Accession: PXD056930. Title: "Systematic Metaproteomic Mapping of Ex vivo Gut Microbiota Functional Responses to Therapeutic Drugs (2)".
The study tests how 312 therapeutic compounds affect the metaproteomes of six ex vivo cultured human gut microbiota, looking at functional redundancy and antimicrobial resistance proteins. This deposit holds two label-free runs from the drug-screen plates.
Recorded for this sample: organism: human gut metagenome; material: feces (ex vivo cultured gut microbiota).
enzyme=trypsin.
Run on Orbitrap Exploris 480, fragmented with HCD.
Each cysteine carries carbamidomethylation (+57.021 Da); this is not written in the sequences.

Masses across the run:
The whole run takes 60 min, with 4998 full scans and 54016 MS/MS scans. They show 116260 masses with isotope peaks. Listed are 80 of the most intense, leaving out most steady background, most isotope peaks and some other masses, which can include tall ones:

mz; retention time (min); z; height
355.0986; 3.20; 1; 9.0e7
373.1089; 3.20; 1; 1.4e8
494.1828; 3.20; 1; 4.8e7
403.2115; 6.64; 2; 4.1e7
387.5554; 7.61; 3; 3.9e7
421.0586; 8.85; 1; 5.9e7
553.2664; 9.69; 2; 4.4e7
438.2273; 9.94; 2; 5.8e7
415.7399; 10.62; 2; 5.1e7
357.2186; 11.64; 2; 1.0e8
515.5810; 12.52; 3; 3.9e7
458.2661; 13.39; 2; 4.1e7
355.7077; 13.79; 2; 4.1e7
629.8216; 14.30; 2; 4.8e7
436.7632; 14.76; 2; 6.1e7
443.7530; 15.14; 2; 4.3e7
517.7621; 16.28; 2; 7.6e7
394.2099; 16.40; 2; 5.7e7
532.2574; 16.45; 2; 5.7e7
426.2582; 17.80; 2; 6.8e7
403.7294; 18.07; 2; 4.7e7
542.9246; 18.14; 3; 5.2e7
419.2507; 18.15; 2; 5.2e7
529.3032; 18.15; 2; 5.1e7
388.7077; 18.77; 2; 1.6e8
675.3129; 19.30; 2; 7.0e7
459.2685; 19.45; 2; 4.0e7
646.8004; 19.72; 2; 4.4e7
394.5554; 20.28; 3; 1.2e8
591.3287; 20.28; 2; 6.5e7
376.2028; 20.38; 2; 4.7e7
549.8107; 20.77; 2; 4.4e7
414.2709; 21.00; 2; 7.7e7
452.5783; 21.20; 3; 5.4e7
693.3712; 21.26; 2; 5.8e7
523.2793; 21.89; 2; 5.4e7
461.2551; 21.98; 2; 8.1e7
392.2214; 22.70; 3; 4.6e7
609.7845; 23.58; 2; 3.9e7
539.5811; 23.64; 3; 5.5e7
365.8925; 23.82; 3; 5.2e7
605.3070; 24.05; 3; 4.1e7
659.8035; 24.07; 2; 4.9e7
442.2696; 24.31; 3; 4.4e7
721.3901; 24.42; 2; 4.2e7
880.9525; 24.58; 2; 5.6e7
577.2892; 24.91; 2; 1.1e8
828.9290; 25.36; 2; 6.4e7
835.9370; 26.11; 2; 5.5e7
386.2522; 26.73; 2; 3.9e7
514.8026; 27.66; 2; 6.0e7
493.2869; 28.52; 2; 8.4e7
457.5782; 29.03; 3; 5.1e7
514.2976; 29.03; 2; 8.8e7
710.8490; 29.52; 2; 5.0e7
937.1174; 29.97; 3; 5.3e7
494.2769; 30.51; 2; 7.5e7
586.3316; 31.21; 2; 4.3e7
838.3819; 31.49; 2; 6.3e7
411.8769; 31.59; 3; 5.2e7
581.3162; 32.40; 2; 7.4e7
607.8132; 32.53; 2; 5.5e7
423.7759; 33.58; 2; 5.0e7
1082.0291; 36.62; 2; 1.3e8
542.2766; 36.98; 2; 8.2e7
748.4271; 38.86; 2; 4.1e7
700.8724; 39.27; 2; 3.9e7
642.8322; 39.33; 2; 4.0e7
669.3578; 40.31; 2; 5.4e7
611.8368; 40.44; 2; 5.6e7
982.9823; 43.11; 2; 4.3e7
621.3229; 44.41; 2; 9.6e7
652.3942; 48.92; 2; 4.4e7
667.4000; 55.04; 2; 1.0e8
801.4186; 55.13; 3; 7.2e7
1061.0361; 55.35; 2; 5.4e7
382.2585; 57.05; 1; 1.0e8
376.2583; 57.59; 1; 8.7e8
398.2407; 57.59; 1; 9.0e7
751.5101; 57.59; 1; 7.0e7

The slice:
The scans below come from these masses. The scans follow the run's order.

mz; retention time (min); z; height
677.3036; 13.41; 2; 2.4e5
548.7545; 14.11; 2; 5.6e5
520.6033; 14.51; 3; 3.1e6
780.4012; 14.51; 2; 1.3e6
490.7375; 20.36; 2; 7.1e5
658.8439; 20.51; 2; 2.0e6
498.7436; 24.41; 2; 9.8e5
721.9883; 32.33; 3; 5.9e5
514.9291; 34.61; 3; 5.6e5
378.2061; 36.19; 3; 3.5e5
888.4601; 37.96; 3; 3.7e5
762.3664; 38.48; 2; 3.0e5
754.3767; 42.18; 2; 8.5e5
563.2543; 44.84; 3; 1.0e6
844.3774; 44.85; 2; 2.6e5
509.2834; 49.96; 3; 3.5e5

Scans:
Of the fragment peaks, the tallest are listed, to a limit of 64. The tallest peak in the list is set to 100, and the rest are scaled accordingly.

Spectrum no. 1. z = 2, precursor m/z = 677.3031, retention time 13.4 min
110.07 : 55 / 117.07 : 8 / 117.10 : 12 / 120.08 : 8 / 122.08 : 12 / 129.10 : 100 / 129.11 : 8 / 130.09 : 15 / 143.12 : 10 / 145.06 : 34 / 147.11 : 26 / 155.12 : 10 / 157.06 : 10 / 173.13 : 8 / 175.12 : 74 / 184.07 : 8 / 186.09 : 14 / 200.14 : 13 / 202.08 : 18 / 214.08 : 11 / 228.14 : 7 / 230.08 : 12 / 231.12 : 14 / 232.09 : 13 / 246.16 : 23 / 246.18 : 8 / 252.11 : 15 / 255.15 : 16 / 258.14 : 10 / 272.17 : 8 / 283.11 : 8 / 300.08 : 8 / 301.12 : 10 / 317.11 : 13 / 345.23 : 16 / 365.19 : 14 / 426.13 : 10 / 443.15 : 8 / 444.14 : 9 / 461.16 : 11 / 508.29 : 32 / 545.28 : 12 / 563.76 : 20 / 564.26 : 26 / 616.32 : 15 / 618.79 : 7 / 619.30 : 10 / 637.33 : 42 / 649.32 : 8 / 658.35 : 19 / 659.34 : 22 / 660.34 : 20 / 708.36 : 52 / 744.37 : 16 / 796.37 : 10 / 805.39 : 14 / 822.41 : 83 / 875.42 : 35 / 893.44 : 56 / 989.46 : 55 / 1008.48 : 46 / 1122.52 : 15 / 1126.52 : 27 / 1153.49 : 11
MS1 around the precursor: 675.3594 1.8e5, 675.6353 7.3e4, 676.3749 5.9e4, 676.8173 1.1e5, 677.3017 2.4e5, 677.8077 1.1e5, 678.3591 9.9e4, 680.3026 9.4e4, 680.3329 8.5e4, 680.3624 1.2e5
Fragment assignments: 175.12 y1 +R | 246.16 y2 +A | 345.23 y3 +V | 508.29 y4 +Y | 637.33 y5 +E | 708.36 y6 +A | 822.41 y7 +N | 893.44 y8 +A | 1008.48 y9 +D | 1122.52 y10 +N | 145.06 b2 +SG | 232.09 b3 +S | 461.16 b5 +ND | 214.08 b3-H2O | 443.15 b5-H2O | 444.14 b5-NH3 | 117.07 a2 | 184.07 SN-H2O internal | 186.09 AN internal | 202.08 SN internal | 230.08 ND internal | 301.12 NDA internal | 317.11 SND internal | 129.11 R immonium
Top candidate: SGSNDANAEYVAR
Match confidence: high, 99%

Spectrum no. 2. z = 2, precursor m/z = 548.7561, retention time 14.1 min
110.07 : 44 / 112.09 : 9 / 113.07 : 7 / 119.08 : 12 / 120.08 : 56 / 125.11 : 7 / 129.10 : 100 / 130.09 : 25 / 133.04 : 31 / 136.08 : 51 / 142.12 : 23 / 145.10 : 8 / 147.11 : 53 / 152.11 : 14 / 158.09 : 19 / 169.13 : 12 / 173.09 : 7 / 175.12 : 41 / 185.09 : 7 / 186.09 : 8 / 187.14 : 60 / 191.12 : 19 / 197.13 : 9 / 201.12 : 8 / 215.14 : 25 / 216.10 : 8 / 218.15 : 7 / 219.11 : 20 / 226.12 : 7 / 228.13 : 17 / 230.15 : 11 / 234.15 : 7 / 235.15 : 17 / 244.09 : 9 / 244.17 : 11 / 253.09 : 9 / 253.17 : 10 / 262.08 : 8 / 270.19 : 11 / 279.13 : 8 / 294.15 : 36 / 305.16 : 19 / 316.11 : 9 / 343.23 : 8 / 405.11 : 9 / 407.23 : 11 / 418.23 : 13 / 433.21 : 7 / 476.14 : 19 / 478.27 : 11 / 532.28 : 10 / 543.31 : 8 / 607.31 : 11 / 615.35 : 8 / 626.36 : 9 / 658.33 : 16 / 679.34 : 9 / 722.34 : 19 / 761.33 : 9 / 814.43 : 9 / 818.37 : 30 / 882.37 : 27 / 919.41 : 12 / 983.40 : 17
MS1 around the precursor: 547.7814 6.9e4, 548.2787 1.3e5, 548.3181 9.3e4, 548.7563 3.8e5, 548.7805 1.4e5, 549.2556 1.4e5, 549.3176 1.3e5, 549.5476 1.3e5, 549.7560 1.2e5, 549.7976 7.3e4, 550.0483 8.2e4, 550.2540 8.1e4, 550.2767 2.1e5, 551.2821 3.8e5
Fragment assignments: 147.11 y1 +K | 294.15 y2 +M[Oxidation] | 407.23 y3 +I | 478.27 y4 +A | 607.31 y5 +E | 722.34 y6 +D | 882.37 y7 +C | 983.40 y8 +T | 215.14 b2 +LT | 129.10 y1-H2O | 130.09 y1-NH3 | 230.15 y2-CH4SO | 343.23 y3-CH4SO | 543.31 y5-CH4SO | 818.37 y7-CH4SO | 919.41 y8-CH4SO | 197.13 b2-H2O | 187.14 a2 | 316.11 DEA internal | 405.11 CDE internal | 476.14 CDEA internal | 133.04 C(cam) immonium
Top candidate: LTCDEAIM[Oxidation]K
Match confidence: high, 99%

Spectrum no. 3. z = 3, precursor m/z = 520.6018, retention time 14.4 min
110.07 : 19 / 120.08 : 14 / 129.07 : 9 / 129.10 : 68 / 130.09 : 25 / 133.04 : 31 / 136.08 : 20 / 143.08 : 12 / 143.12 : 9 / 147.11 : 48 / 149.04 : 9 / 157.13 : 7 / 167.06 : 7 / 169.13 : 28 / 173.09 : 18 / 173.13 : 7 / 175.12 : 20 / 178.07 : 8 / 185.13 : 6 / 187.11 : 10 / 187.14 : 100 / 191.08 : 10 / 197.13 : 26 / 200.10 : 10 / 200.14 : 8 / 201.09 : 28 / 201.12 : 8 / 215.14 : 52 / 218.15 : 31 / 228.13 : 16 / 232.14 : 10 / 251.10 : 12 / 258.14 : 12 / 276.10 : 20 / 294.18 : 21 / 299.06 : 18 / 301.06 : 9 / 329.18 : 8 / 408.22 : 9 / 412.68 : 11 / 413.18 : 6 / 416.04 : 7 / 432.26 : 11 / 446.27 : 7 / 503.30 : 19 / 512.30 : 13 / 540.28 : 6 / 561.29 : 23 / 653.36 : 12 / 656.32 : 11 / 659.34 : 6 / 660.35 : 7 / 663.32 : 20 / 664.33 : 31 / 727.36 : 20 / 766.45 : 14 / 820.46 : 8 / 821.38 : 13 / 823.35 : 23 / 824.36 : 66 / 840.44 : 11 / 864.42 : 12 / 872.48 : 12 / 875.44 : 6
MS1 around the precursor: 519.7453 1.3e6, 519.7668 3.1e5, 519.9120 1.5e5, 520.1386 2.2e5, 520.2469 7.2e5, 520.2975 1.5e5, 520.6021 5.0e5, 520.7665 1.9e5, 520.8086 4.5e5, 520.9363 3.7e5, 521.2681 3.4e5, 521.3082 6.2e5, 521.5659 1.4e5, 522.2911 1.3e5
Fragment assignments: 147.11 y1 +K | 218.15 y2 +A | 561.29 y5 +DVE | 660.35 y6 +V | 875.44 y8 +NT | 659.34 y12++ | 129.10 y1-H2O | 130.09 y1-NH3 | 200.14 y2-H2O | 201.12 y2-NH3 | 329.18 y3-H2O | 215.14 a2
Top candidate: EIAQDKNTVDVEAK
Match confidence: fairly high, 90%
Probable co-eluting peptide: TLCCATVGR/2 at m/z 519.25, with 175.12 y1 | 232.14 y2 | 432.26 y4 | 503.30 y5 | 663.32 y6 | 823.35 y7

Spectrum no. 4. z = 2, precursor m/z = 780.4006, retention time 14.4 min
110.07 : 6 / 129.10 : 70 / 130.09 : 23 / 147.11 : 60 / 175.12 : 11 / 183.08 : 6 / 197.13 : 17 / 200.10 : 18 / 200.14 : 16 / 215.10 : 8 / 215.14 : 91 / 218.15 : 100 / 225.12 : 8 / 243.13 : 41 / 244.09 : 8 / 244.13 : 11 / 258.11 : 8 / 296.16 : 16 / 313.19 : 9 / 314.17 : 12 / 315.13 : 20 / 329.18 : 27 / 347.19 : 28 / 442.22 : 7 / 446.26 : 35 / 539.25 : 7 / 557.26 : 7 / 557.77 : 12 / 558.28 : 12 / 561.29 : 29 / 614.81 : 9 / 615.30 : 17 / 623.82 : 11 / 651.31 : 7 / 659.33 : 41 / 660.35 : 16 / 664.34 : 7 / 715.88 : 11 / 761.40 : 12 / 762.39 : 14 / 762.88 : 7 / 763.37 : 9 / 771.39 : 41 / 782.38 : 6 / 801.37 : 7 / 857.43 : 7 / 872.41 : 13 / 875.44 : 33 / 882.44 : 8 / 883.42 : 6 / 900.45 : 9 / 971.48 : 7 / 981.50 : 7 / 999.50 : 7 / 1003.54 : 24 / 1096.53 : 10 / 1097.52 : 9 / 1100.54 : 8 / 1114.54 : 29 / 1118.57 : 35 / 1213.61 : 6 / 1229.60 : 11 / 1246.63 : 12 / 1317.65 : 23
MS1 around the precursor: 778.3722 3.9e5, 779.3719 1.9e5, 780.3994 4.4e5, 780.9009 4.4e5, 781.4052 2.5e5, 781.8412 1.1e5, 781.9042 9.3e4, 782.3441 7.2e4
Same neutral mass as scan 3, in a different charge state and at about the same time. Shared peaks include that scan's y1, y2, y5, y6, y8 and y12++.
Fragment assignments: 147.11 y1 +K | 218.15 y2 +A | 347.19 y3 +E | 446.26 y4 +V | 561.29 y5 +D | 660.35 y6 +V | 761.40 y7 +T | 875.44 y8 +N | 1003.54 y9 +K | 1118.57 y10 +D | 1246.63 y11 +Q | 623.82 y11++ | 1317.65 y12 +A | 659.33 y12++ | 715.88 y13++ +I | 243.13 b2 +EI | 314.17 b3 +A | 442.22 b4 +Q | 557.26 b5 +D | 900.45 b8 +KNT | 999.50 b9 +V | 1114.54 b10 +D | 557.77 b10++ | 1213.61 b11 +V | 129.10 y1-H2O | 130.09 y1-NH3 | 200.14 y2-H2O | 329.18 y3-H2O | 857.43 y8-H2O | 1229.60 y11-NH3 | 614.81 y11-H2O++ | 615.30 y11-NH3++ | 225.12 b2-H2O | 296.16 b3-H2O | 539.25 b5-H2O | 882.44 b8-H2O | 883.42 b8-NH3 | 981.50 b9-H2O | 1096.53 b10-H2O | 1097.52 b10-NH3 | 215.14 a2 | 771.39 prec-H2O++ | 200.10 AQ internal | 215.10 VD internal | 244.09 QD internal | 313.19 IAQ internal | 315.13 AQD internal | 558.28 b10++ isotope
Top candidate: EIAQDKNTVDVEAK
Match confidence: high, 99%

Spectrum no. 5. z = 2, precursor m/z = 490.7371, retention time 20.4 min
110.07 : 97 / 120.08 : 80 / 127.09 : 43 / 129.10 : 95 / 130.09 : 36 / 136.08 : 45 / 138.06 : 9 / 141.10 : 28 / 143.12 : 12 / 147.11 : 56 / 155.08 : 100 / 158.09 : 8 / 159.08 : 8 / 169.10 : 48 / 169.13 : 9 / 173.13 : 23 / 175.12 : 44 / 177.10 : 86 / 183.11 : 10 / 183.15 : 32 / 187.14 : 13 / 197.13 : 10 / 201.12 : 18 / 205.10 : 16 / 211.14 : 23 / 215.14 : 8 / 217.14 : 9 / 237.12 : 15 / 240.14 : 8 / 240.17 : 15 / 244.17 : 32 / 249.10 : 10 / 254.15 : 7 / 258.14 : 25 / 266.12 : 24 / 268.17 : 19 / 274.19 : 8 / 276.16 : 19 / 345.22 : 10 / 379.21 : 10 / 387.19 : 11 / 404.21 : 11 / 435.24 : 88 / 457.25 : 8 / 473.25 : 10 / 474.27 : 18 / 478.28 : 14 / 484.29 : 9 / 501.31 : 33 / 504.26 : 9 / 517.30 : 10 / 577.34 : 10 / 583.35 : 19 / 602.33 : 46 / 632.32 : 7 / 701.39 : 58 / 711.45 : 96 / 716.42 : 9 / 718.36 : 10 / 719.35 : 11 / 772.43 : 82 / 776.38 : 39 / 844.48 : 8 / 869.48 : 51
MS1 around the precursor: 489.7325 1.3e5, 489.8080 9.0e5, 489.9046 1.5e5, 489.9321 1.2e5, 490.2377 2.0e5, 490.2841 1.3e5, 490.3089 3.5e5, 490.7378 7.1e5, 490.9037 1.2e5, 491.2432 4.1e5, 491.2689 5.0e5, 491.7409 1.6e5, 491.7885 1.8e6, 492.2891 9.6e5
Fragment assignments: 147.11 y1 +K | 276.16 y2 +E | 404.21 y4 +GA | 517.30 y5 +L | 632.32 y6 +D | 719.35 y7 +S | 776.38 y8 +G | 205.10 b2 +GF | 129.10 y1-H2O | 130.09 y1-NH3 | 258.14 y2-H2O | 387.19 y4-NH3 | 177.10 a2 | 120.08 F immonium
Top candidate: GFGSDLGAEK
Match confidence: high, 99%

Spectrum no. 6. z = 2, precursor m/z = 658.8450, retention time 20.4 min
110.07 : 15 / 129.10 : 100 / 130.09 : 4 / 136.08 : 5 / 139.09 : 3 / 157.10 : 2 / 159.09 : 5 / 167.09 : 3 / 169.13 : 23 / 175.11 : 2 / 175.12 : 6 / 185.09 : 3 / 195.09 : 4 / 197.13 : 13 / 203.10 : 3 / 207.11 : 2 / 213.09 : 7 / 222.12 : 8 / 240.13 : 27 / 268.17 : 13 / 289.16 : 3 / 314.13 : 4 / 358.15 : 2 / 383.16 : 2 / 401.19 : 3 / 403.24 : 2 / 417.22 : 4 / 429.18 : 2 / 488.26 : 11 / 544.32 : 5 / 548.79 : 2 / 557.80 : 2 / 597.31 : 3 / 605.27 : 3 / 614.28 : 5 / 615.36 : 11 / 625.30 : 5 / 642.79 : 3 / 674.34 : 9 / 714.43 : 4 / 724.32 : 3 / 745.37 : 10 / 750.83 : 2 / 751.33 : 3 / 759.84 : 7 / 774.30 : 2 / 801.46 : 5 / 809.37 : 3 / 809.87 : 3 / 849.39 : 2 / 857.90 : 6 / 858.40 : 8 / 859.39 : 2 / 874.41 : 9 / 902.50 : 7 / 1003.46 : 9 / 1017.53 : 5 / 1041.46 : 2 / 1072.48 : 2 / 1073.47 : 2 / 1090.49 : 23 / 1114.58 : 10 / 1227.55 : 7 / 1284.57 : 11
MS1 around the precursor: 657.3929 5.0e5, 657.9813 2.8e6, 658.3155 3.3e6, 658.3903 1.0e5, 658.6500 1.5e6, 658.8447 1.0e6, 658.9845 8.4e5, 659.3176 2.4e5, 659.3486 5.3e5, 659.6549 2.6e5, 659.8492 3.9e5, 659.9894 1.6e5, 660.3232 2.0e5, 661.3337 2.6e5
Fragment assignments: 175.12 y1 +R | 544.32 y5 | 615.36 y6 +A | 714.43 y7 +V | 801.46 y8 +S | 902.50 y9 +T | 1017.53 y10 +D | 1114.58 y11 +P | 557.80 y11++ | 203.10 b2 +TT | 548.79 y11-H2O++ | 185.09 b2-H2O | 175.11 a2
Top candidate: TTPDTSVAAIQGR
Match confidence: fairly high, 90%
Probable co-eluting peptide: EKPVAYGHSEEAWAQNR/3 at m/z 657.98, with 289.16 y2 | 417.22 y3 | 488.26 y4 | 674.34 y5 | 745.37 y6 | 874.41 y7 | 1003.46 y8 | 1090.49 y9 | 1227.55 y10 | 1284.57 y11

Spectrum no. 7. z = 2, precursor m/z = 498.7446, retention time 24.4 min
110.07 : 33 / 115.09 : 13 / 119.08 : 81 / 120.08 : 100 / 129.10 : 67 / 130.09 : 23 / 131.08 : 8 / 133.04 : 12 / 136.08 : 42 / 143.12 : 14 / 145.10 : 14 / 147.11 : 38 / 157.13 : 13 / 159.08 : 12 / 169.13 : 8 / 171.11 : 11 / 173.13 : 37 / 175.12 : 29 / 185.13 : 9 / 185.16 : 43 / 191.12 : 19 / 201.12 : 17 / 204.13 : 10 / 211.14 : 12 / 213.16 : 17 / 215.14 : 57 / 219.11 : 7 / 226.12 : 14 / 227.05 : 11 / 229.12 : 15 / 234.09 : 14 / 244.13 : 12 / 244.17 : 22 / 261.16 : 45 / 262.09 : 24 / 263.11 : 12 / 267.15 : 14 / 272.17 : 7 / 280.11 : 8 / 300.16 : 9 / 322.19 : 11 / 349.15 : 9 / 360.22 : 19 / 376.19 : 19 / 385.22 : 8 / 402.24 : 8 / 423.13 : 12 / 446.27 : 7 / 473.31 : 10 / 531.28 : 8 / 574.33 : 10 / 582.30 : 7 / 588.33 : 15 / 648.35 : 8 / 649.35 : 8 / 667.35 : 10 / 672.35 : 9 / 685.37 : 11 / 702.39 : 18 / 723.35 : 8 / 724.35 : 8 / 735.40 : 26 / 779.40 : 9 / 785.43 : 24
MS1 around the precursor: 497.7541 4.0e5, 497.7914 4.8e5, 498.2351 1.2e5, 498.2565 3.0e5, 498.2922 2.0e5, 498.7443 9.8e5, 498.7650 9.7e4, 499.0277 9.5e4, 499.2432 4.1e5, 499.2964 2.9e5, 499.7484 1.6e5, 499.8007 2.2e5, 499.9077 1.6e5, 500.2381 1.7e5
Fragment assignments: 147.11 y1 +K | 261.16 y2 +N | 360.22 y3 +V | 473.31 y4 +I | 588.33 y5 +D | 735.40 y6 +F | 262.09 b2 +TC | 129.10 y1-H2O | 130.09 y1-NH3 | 244.13 y2-NH3 | 234.09 a2 | 376.19 FDI internal | 423.13 CFD internal | 120.08 F immonium | 133.04 C(cam) immonium
Top candidate: TCFDIVNK
Match confidence: high, 99%

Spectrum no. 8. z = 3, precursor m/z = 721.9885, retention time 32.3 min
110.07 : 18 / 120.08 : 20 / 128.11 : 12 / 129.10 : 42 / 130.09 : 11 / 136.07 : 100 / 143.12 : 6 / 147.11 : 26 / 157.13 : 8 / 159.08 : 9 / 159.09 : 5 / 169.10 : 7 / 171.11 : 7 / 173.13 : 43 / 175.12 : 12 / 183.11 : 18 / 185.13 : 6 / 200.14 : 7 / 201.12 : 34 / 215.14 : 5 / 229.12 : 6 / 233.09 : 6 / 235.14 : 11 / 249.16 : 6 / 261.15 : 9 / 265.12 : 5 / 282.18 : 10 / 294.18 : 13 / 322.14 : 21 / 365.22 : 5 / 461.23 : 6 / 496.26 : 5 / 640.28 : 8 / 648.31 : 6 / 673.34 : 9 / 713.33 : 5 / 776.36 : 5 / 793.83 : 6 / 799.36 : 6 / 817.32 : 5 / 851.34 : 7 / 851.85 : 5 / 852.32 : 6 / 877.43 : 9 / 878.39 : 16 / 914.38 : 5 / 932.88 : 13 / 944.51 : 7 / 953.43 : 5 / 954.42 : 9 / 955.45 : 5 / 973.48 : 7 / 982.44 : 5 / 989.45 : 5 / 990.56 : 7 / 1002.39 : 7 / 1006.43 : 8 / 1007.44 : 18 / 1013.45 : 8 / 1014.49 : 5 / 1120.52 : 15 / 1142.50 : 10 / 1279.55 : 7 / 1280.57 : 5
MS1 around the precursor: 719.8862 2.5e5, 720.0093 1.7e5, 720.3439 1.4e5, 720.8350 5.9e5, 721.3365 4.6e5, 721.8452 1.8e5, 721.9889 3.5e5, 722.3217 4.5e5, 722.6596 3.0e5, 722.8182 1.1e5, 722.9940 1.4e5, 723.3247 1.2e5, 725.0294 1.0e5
Fragment assignments: 147.11 y1 +K | 294.18 y2 +F | 365.22 y3 +A | 183.11 y3++ | 496.26 y4 +M | 799.36 y7 +SSE | 914.38 y8 +D | 1013.45 y9 +V | 1142.50 y10 +E | 1279.55 y11 +H | 640.28 y11++ | 793.83 y14++ +GSY | 851.34 y15++ +D | 932.88 y16++ +Y | 201.12 b2 +VT | 129.10 y1-H2O | 130.09 y1-NH3 | 282.18 b3-H2O | 173.13 a2 | 229.12 EV internal | 110.07 H immonium | 120.08 F immonium | 136.07 Y immonium
Top candidate: VTVYDGSYHEVDSSEMAFK
Match confidence: high, 99%

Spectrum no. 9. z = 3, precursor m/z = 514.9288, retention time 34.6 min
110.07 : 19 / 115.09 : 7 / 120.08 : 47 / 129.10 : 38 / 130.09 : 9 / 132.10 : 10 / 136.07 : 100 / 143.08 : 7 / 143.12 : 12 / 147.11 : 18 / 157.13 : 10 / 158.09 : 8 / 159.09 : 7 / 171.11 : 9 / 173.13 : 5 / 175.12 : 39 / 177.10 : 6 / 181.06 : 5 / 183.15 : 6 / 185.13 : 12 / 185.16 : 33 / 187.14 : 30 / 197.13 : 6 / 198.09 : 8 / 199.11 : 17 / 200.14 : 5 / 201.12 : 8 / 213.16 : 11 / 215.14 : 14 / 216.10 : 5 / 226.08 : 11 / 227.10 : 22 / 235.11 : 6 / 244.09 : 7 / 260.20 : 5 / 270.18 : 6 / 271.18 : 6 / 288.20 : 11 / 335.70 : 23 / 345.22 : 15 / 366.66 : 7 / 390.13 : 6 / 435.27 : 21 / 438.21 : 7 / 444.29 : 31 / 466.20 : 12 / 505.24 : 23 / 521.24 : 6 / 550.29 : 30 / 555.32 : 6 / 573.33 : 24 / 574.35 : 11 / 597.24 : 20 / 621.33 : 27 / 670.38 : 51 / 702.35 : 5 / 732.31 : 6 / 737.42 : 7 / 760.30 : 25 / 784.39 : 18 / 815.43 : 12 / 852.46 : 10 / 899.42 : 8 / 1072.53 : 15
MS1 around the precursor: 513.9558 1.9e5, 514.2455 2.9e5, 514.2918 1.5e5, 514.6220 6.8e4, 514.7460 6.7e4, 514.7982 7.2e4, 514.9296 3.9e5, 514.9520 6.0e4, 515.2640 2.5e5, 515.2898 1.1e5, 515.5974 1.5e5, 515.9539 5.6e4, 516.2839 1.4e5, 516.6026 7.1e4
Fragment assignments: 175.12 y1 +R | 288.20 y2 +I | 345.22 y3 +G | 444.29 y4 +V | 573.33 y5 +E | 670.38 y6 +P | 335.70 y6++ | 466.20 b4 | 597.24 b5 +M | 760.30 b6 +Y | 158.09 y1-NH3 | 271.18 y2-NH3 | 555.32 y5-H2O | 438.21 a4 | 732.31 a6 | 270.18 VGI internal | 110.07 H immonium | 136.07 Y immonium
Top candidate: VDNHMYIPEVGIR
Match confidence: high, 99%

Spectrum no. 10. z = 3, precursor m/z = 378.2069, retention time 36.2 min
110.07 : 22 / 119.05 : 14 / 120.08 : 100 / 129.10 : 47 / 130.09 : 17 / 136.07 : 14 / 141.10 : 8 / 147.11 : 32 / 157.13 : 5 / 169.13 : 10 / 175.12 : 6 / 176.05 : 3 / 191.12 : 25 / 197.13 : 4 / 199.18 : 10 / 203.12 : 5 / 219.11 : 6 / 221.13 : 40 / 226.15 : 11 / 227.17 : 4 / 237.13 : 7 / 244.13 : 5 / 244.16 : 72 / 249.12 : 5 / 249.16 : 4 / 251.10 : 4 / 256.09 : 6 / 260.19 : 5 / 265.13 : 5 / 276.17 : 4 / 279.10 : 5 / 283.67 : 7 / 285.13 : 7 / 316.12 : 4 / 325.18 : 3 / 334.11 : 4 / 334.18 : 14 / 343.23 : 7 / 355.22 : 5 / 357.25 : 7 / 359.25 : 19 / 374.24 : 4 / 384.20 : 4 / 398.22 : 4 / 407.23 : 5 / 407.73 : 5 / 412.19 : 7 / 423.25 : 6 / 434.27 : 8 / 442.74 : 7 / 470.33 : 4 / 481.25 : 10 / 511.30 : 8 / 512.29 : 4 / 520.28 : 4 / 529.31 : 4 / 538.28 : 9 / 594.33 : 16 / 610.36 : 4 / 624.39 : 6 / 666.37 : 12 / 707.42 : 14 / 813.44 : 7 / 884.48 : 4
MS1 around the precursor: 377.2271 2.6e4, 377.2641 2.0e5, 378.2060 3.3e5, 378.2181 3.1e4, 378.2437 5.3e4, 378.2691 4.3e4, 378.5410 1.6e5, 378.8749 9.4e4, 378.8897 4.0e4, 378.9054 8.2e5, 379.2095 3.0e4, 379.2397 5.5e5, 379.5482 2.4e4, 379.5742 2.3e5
Fragment assignments: 147.11 y1 +K | 260.19 y2 +L | 423.25 y3 +Y | 538.28 y4 +D | 666.37 y5 +K | 813.44 y6 +F | 884.48 y7 +A | 442.74 y7++ | 249.12 b2 +TF | 129.10 y1-H2O | 130.09 y1-NH3 | 520.28 y4-H2O | 325.18 y5-NH3++ | 398.22 y6-H2O++ | 221.13 a2 | 120.08 F immonium | 136.07 Y immonium
Top candidate: TFAFKDYLK
Match confidence: high, 99%

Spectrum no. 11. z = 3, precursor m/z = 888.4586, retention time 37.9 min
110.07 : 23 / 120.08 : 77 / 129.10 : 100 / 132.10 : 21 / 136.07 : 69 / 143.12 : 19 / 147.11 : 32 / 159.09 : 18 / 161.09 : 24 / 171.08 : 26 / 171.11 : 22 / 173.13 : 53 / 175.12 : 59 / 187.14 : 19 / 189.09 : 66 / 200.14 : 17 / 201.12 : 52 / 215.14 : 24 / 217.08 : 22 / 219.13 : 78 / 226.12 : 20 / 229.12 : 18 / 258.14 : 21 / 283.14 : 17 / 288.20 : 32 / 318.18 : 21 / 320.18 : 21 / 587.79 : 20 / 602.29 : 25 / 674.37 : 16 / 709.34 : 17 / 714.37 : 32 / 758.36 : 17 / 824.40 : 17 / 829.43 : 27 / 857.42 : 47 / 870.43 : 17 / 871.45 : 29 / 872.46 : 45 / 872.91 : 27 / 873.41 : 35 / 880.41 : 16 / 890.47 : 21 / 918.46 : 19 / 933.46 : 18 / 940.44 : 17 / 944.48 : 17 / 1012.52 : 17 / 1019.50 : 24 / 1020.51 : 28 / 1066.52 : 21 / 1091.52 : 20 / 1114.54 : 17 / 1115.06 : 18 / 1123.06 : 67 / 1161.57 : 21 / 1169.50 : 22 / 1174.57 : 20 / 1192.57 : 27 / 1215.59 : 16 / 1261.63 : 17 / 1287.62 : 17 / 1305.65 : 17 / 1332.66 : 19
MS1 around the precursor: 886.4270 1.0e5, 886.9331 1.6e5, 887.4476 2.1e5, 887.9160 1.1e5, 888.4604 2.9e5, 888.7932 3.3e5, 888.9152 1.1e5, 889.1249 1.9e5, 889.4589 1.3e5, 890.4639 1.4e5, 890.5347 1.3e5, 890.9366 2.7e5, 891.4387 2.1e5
Fragment assignments: 132.10 y1 +L | 219.13 y2 +S | 320.18 y3 +T | 829.43 y9 | 201.12 b2 +SL | 758.36 b7 | 857.42 b8 +V | 944.48 b9 +S | 1091.52 b10 +F | 1192.57 b11 +T | 1305.65 b12 +I | 1123.06 b23++ | 714.37 y8-H2O | 1174.57 b11-H2O | 587.79 b11-H2O++ | 709.34 b13-NH3++ | 1114.54 b23-NH3++ | 173.13 a2 | 226.12 GPA internal | 120.08 F immonium
Top candidate: SLDEGQKVSFTIESGAKGPAAGNVTSL
Match confidence: fairly high, 90%

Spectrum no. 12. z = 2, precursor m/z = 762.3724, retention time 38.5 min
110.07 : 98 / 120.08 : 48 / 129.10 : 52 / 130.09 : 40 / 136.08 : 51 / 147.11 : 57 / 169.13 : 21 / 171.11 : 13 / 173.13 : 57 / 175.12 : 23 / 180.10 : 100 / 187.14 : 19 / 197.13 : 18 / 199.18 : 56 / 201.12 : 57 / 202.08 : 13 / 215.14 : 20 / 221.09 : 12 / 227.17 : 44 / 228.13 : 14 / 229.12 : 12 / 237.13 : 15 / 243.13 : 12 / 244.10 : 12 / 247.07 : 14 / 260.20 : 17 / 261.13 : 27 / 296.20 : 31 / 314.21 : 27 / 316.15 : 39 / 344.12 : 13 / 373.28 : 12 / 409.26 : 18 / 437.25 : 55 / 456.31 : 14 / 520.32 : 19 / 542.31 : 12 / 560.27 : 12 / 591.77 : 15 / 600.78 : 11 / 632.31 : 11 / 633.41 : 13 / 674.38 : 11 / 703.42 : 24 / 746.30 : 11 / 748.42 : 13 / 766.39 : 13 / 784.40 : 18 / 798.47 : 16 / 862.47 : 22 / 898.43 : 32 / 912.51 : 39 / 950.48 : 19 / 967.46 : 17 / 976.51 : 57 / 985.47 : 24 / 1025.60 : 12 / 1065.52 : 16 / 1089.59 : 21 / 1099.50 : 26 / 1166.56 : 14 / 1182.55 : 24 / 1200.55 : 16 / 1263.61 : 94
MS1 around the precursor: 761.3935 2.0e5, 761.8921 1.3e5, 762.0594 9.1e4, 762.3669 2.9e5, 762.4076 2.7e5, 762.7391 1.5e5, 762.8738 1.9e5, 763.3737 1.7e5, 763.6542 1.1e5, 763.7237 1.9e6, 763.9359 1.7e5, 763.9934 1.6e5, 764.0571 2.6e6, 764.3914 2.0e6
Fragment assignments: 175.12 y1 +R | 674.38 y6 | 950.48 y8 +FE | 1065.52 y9 +D | 1166.56 y10 +T | 1263.61 y11 +P | 632.31 y11++ | 261.13 b2 +LM[Oxidation] | 197.13 b2-CH4SO | 120.08 F immonium
Top candidate: LM[Oxidation]PTDFELVSEAR
Match confidence: fairly high, 90%

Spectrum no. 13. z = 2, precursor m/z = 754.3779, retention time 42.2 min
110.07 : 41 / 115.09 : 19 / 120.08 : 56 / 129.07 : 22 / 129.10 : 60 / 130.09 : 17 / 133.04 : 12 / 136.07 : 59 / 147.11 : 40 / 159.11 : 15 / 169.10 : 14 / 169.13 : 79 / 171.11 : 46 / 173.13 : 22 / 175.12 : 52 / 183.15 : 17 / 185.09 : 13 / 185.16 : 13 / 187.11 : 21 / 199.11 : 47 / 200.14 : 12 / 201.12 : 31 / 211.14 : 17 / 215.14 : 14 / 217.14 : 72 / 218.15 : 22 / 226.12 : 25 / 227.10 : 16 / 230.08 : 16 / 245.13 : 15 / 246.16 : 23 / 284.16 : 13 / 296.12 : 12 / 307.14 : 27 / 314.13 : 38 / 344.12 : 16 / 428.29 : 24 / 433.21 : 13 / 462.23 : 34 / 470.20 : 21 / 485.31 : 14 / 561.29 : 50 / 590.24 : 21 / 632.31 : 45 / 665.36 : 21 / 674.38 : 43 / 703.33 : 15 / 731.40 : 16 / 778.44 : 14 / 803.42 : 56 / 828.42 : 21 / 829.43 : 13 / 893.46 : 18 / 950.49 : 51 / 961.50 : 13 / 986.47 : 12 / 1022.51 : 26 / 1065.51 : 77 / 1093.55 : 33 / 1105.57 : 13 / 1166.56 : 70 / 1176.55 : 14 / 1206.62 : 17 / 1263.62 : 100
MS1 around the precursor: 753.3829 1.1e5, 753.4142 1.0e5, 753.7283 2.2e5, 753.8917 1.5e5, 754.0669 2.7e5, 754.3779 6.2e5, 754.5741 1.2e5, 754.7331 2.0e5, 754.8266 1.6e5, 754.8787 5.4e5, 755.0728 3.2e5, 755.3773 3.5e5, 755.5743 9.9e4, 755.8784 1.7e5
Compared with scan 12, the neutral mass is about 15.99 Da lighter. The peaks in common include that scan's y1, y6, y8, y9, y10, y11 and y11++. Moved by the same mass: scan 12's b2 to 245.13.
Fragment assignments: 175.12 y1 +R | 246.16 y2 +A | 462.23 y4 +SE | 561.29 y5 +V | 674.38 y6 +L | 803.42 y7 +E | 950.49 y8 +F | 1065.51 y9 +D | 1166.56 y10 +T | 1263.62 y11 +P | 632.31 y11++ | 245.13 b2 +LM | 217.14 a2 | 296.12 PTD-H2O internal | 314.13 PTD internal | 590.24 PTDFE internal | 703.33 PTDFEL internal | 120.08 F immonium
Top candidate: LMPTDFELVSEAR
Match confidence: high, 99%

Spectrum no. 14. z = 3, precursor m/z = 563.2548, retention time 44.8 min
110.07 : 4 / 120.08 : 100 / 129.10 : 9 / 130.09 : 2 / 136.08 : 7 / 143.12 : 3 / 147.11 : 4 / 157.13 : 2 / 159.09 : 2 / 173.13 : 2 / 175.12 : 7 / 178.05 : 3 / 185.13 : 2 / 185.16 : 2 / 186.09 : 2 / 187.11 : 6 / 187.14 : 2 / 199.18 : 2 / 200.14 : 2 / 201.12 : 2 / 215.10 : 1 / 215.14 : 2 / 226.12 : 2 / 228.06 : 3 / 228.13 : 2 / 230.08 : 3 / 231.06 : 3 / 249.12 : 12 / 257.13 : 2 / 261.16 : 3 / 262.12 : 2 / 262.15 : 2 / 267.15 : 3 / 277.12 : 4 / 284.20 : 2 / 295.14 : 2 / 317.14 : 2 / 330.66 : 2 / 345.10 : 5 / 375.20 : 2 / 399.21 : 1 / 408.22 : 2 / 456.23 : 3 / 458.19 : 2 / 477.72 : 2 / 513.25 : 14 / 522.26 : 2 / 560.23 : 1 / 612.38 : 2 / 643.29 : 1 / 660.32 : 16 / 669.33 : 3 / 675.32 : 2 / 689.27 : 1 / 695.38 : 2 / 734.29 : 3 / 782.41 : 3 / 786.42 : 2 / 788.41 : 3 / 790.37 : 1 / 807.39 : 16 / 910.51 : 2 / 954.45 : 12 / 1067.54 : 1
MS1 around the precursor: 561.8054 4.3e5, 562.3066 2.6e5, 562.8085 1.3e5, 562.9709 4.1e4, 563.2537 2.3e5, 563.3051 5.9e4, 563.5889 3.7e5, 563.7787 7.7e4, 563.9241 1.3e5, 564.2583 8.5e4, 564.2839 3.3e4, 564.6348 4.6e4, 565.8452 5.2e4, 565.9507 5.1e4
Fragment assignments: 175.12 y1 +R | 262.15 y2 +S | 399.21 y3 +H | 456.23 y4 +G | 513.25 y5 +G | 257.13 y5++ | 660.32 y6 +F | 330.66 y6++ | 807.39 y7 +F | 954.45 y8 +F | 1067.54 y9 +L | 277.12 b2 +FE | 734.29 b6 | 643.29 y6-NH3 | 790.37 y7-NH3 | 249.12 a2 | 200.14 NL-CO internal | 228.13 NL internal | 230.08 DN internal | 231.06 DD internal | 261.16 LF internal | 262.12 FGG internal | 267.15 FF-CO internal | 295.14 FF internal | 375.20 NLF internal | 458.19 DDNL internal | 522.26 NLFF internal | 110.07 H immonium | 120.08 F immonium
Top candidate: FEDDNLFFFGGHSR
Match confidence: high, 99%

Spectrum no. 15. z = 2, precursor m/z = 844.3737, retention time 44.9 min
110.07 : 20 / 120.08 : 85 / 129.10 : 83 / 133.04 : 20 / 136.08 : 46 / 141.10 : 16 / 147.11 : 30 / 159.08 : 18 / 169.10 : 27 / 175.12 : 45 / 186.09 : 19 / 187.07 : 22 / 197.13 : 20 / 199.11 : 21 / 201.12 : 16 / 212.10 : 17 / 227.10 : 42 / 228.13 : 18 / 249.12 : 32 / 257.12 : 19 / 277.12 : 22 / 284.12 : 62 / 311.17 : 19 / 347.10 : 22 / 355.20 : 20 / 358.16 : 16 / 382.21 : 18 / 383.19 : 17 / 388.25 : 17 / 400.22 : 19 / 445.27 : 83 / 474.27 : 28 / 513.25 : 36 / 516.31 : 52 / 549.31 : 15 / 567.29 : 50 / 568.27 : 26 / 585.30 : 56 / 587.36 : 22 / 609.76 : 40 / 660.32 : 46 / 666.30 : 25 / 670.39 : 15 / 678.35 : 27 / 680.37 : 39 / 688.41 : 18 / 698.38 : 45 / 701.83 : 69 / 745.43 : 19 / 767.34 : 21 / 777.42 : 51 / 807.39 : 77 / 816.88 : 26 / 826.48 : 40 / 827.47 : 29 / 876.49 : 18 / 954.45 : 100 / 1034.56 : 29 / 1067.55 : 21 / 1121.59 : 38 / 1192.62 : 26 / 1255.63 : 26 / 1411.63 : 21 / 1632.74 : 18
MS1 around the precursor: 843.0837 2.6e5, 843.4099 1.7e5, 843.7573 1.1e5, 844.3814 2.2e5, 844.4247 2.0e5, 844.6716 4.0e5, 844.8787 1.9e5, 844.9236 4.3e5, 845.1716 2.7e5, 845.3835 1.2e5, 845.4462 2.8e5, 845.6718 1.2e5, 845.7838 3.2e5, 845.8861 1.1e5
Same neutral mass as scan 14, at another charge and at about the same time. Shared peaks include that scan's b2, y1, y5, y6, y7, y8 and y9.
Fragment assignments: 175.12 y1 +R | 513.25 y5 | 660.32 y6 +F | 807.39 y7 +F | 954.45 y8 +F | 1067.55 y9 +L | 1411.63 y12 +DDN | 277.12 b2 +FE | 249.12 a2 | 110.07 H immonium | 120.08 F immonium
Top candidate: FEDDNLFFFGGHSR
Match confidence: high, 99%
Probable co-eluting peptide: GEAFDPHQHQAIAMVPAPEGVASGTVVEVFQR/4 at m/z 844.42, with 187.07 b2 | 549.31 y4 | 678.35 y5 | 777.42 y6 | 876.49 y7 | 1034.56 y9 | 1121.59 y10 | 1192.62 y11

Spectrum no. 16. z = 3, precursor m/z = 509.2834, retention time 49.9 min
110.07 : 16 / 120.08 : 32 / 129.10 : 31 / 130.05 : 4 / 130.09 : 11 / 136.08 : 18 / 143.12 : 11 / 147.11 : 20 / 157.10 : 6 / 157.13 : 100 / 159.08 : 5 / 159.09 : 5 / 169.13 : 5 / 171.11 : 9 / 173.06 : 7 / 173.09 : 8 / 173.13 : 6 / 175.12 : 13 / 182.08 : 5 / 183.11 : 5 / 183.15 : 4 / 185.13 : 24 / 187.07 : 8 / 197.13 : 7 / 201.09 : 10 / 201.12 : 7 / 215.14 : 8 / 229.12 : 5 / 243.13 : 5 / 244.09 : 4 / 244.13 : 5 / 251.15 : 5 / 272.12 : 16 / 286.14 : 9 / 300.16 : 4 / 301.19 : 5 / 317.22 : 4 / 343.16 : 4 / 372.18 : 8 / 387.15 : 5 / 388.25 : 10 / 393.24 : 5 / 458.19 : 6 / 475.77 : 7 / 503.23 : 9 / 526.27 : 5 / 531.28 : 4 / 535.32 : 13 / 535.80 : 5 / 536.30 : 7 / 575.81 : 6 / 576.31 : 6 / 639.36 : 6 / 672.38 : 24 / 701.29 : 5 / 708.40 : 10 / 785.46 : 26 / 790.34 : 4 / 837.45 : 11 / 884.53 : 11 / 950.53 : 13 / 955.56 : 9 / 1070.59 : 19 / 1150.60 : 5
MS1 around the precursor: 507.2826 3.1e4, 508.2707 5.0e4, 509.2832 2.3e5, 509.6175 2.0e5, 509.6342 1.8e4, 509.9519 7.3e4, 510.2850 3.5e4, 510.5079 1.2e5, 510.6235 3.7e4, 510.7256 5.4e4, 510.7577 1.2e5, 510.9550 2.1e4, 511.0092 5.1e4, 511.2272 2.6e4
Fragment assignments: 147.11 y1 +K | 317.22 y3 +GL | 388.25 y4 +A | 535.32 y5 +F | 672.38 y6 +H | 785.46 y7 +I | 393.24 y7++ | 884.53 y8 +V | 955.56 y9 +A | 1070.59 y10 +D | 535.80 y10++ | 185.13 b2 +AL | 300.16 b3 +D | 129.10 y1-H2O | 130.09 y1-NH3 | 157.13 a2 | 143.12 AV-CO internal | 157.10 GV internal | 159.08 DA-CO internal | 171.11 AV internal | 173.06 DG internal | 187.07 DA internal | 201.12 LD-CO internal | 229.12 LD internal | 251.15 IH internal | 272.12 DGV internal | 286.14 LDG internal | 343.16 GVDA internal | 387.15 DGVD internal | 110.07 H immonium | 120.08 F immonium
Top candidate: ALDGVDAVIHFAGLK
Match confidence: high, 99%

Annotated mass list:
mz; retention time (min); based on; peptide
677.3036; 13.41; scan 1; SGSNDANAEYVAR
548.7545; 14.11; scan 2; LTCDEAIM[Oxidation]K
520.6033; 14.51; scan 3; EIAQDKNTVDVEAK
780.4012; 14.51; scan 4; EIAQDKNTVDVEAK
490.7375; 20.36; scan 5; GFGSDLGAEK
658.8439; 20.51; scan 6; TTPDTSVAAIQGR
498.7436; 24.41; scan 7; TCFDIVNK
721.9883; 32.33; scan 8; VTVYDGSYHEVDSSEMAFK
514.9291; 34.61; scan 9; VDNHMYIPEVGIR
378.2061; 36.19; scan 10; TFAFKDYLK
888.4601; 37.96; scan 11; SLDEGQKVSFTIESGAKGPAAGNVTSL
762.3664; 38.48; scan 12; LM[Oxidation]PTDFELVSEAR
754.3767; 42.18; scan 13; LMPTDFELVSEAR
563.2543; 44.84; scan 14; FEDDNLFFFGGHSR
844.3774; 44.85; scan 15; FEDDNLFFFGGHSR
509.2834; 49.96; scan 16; ALDGVDAVIHFAGLK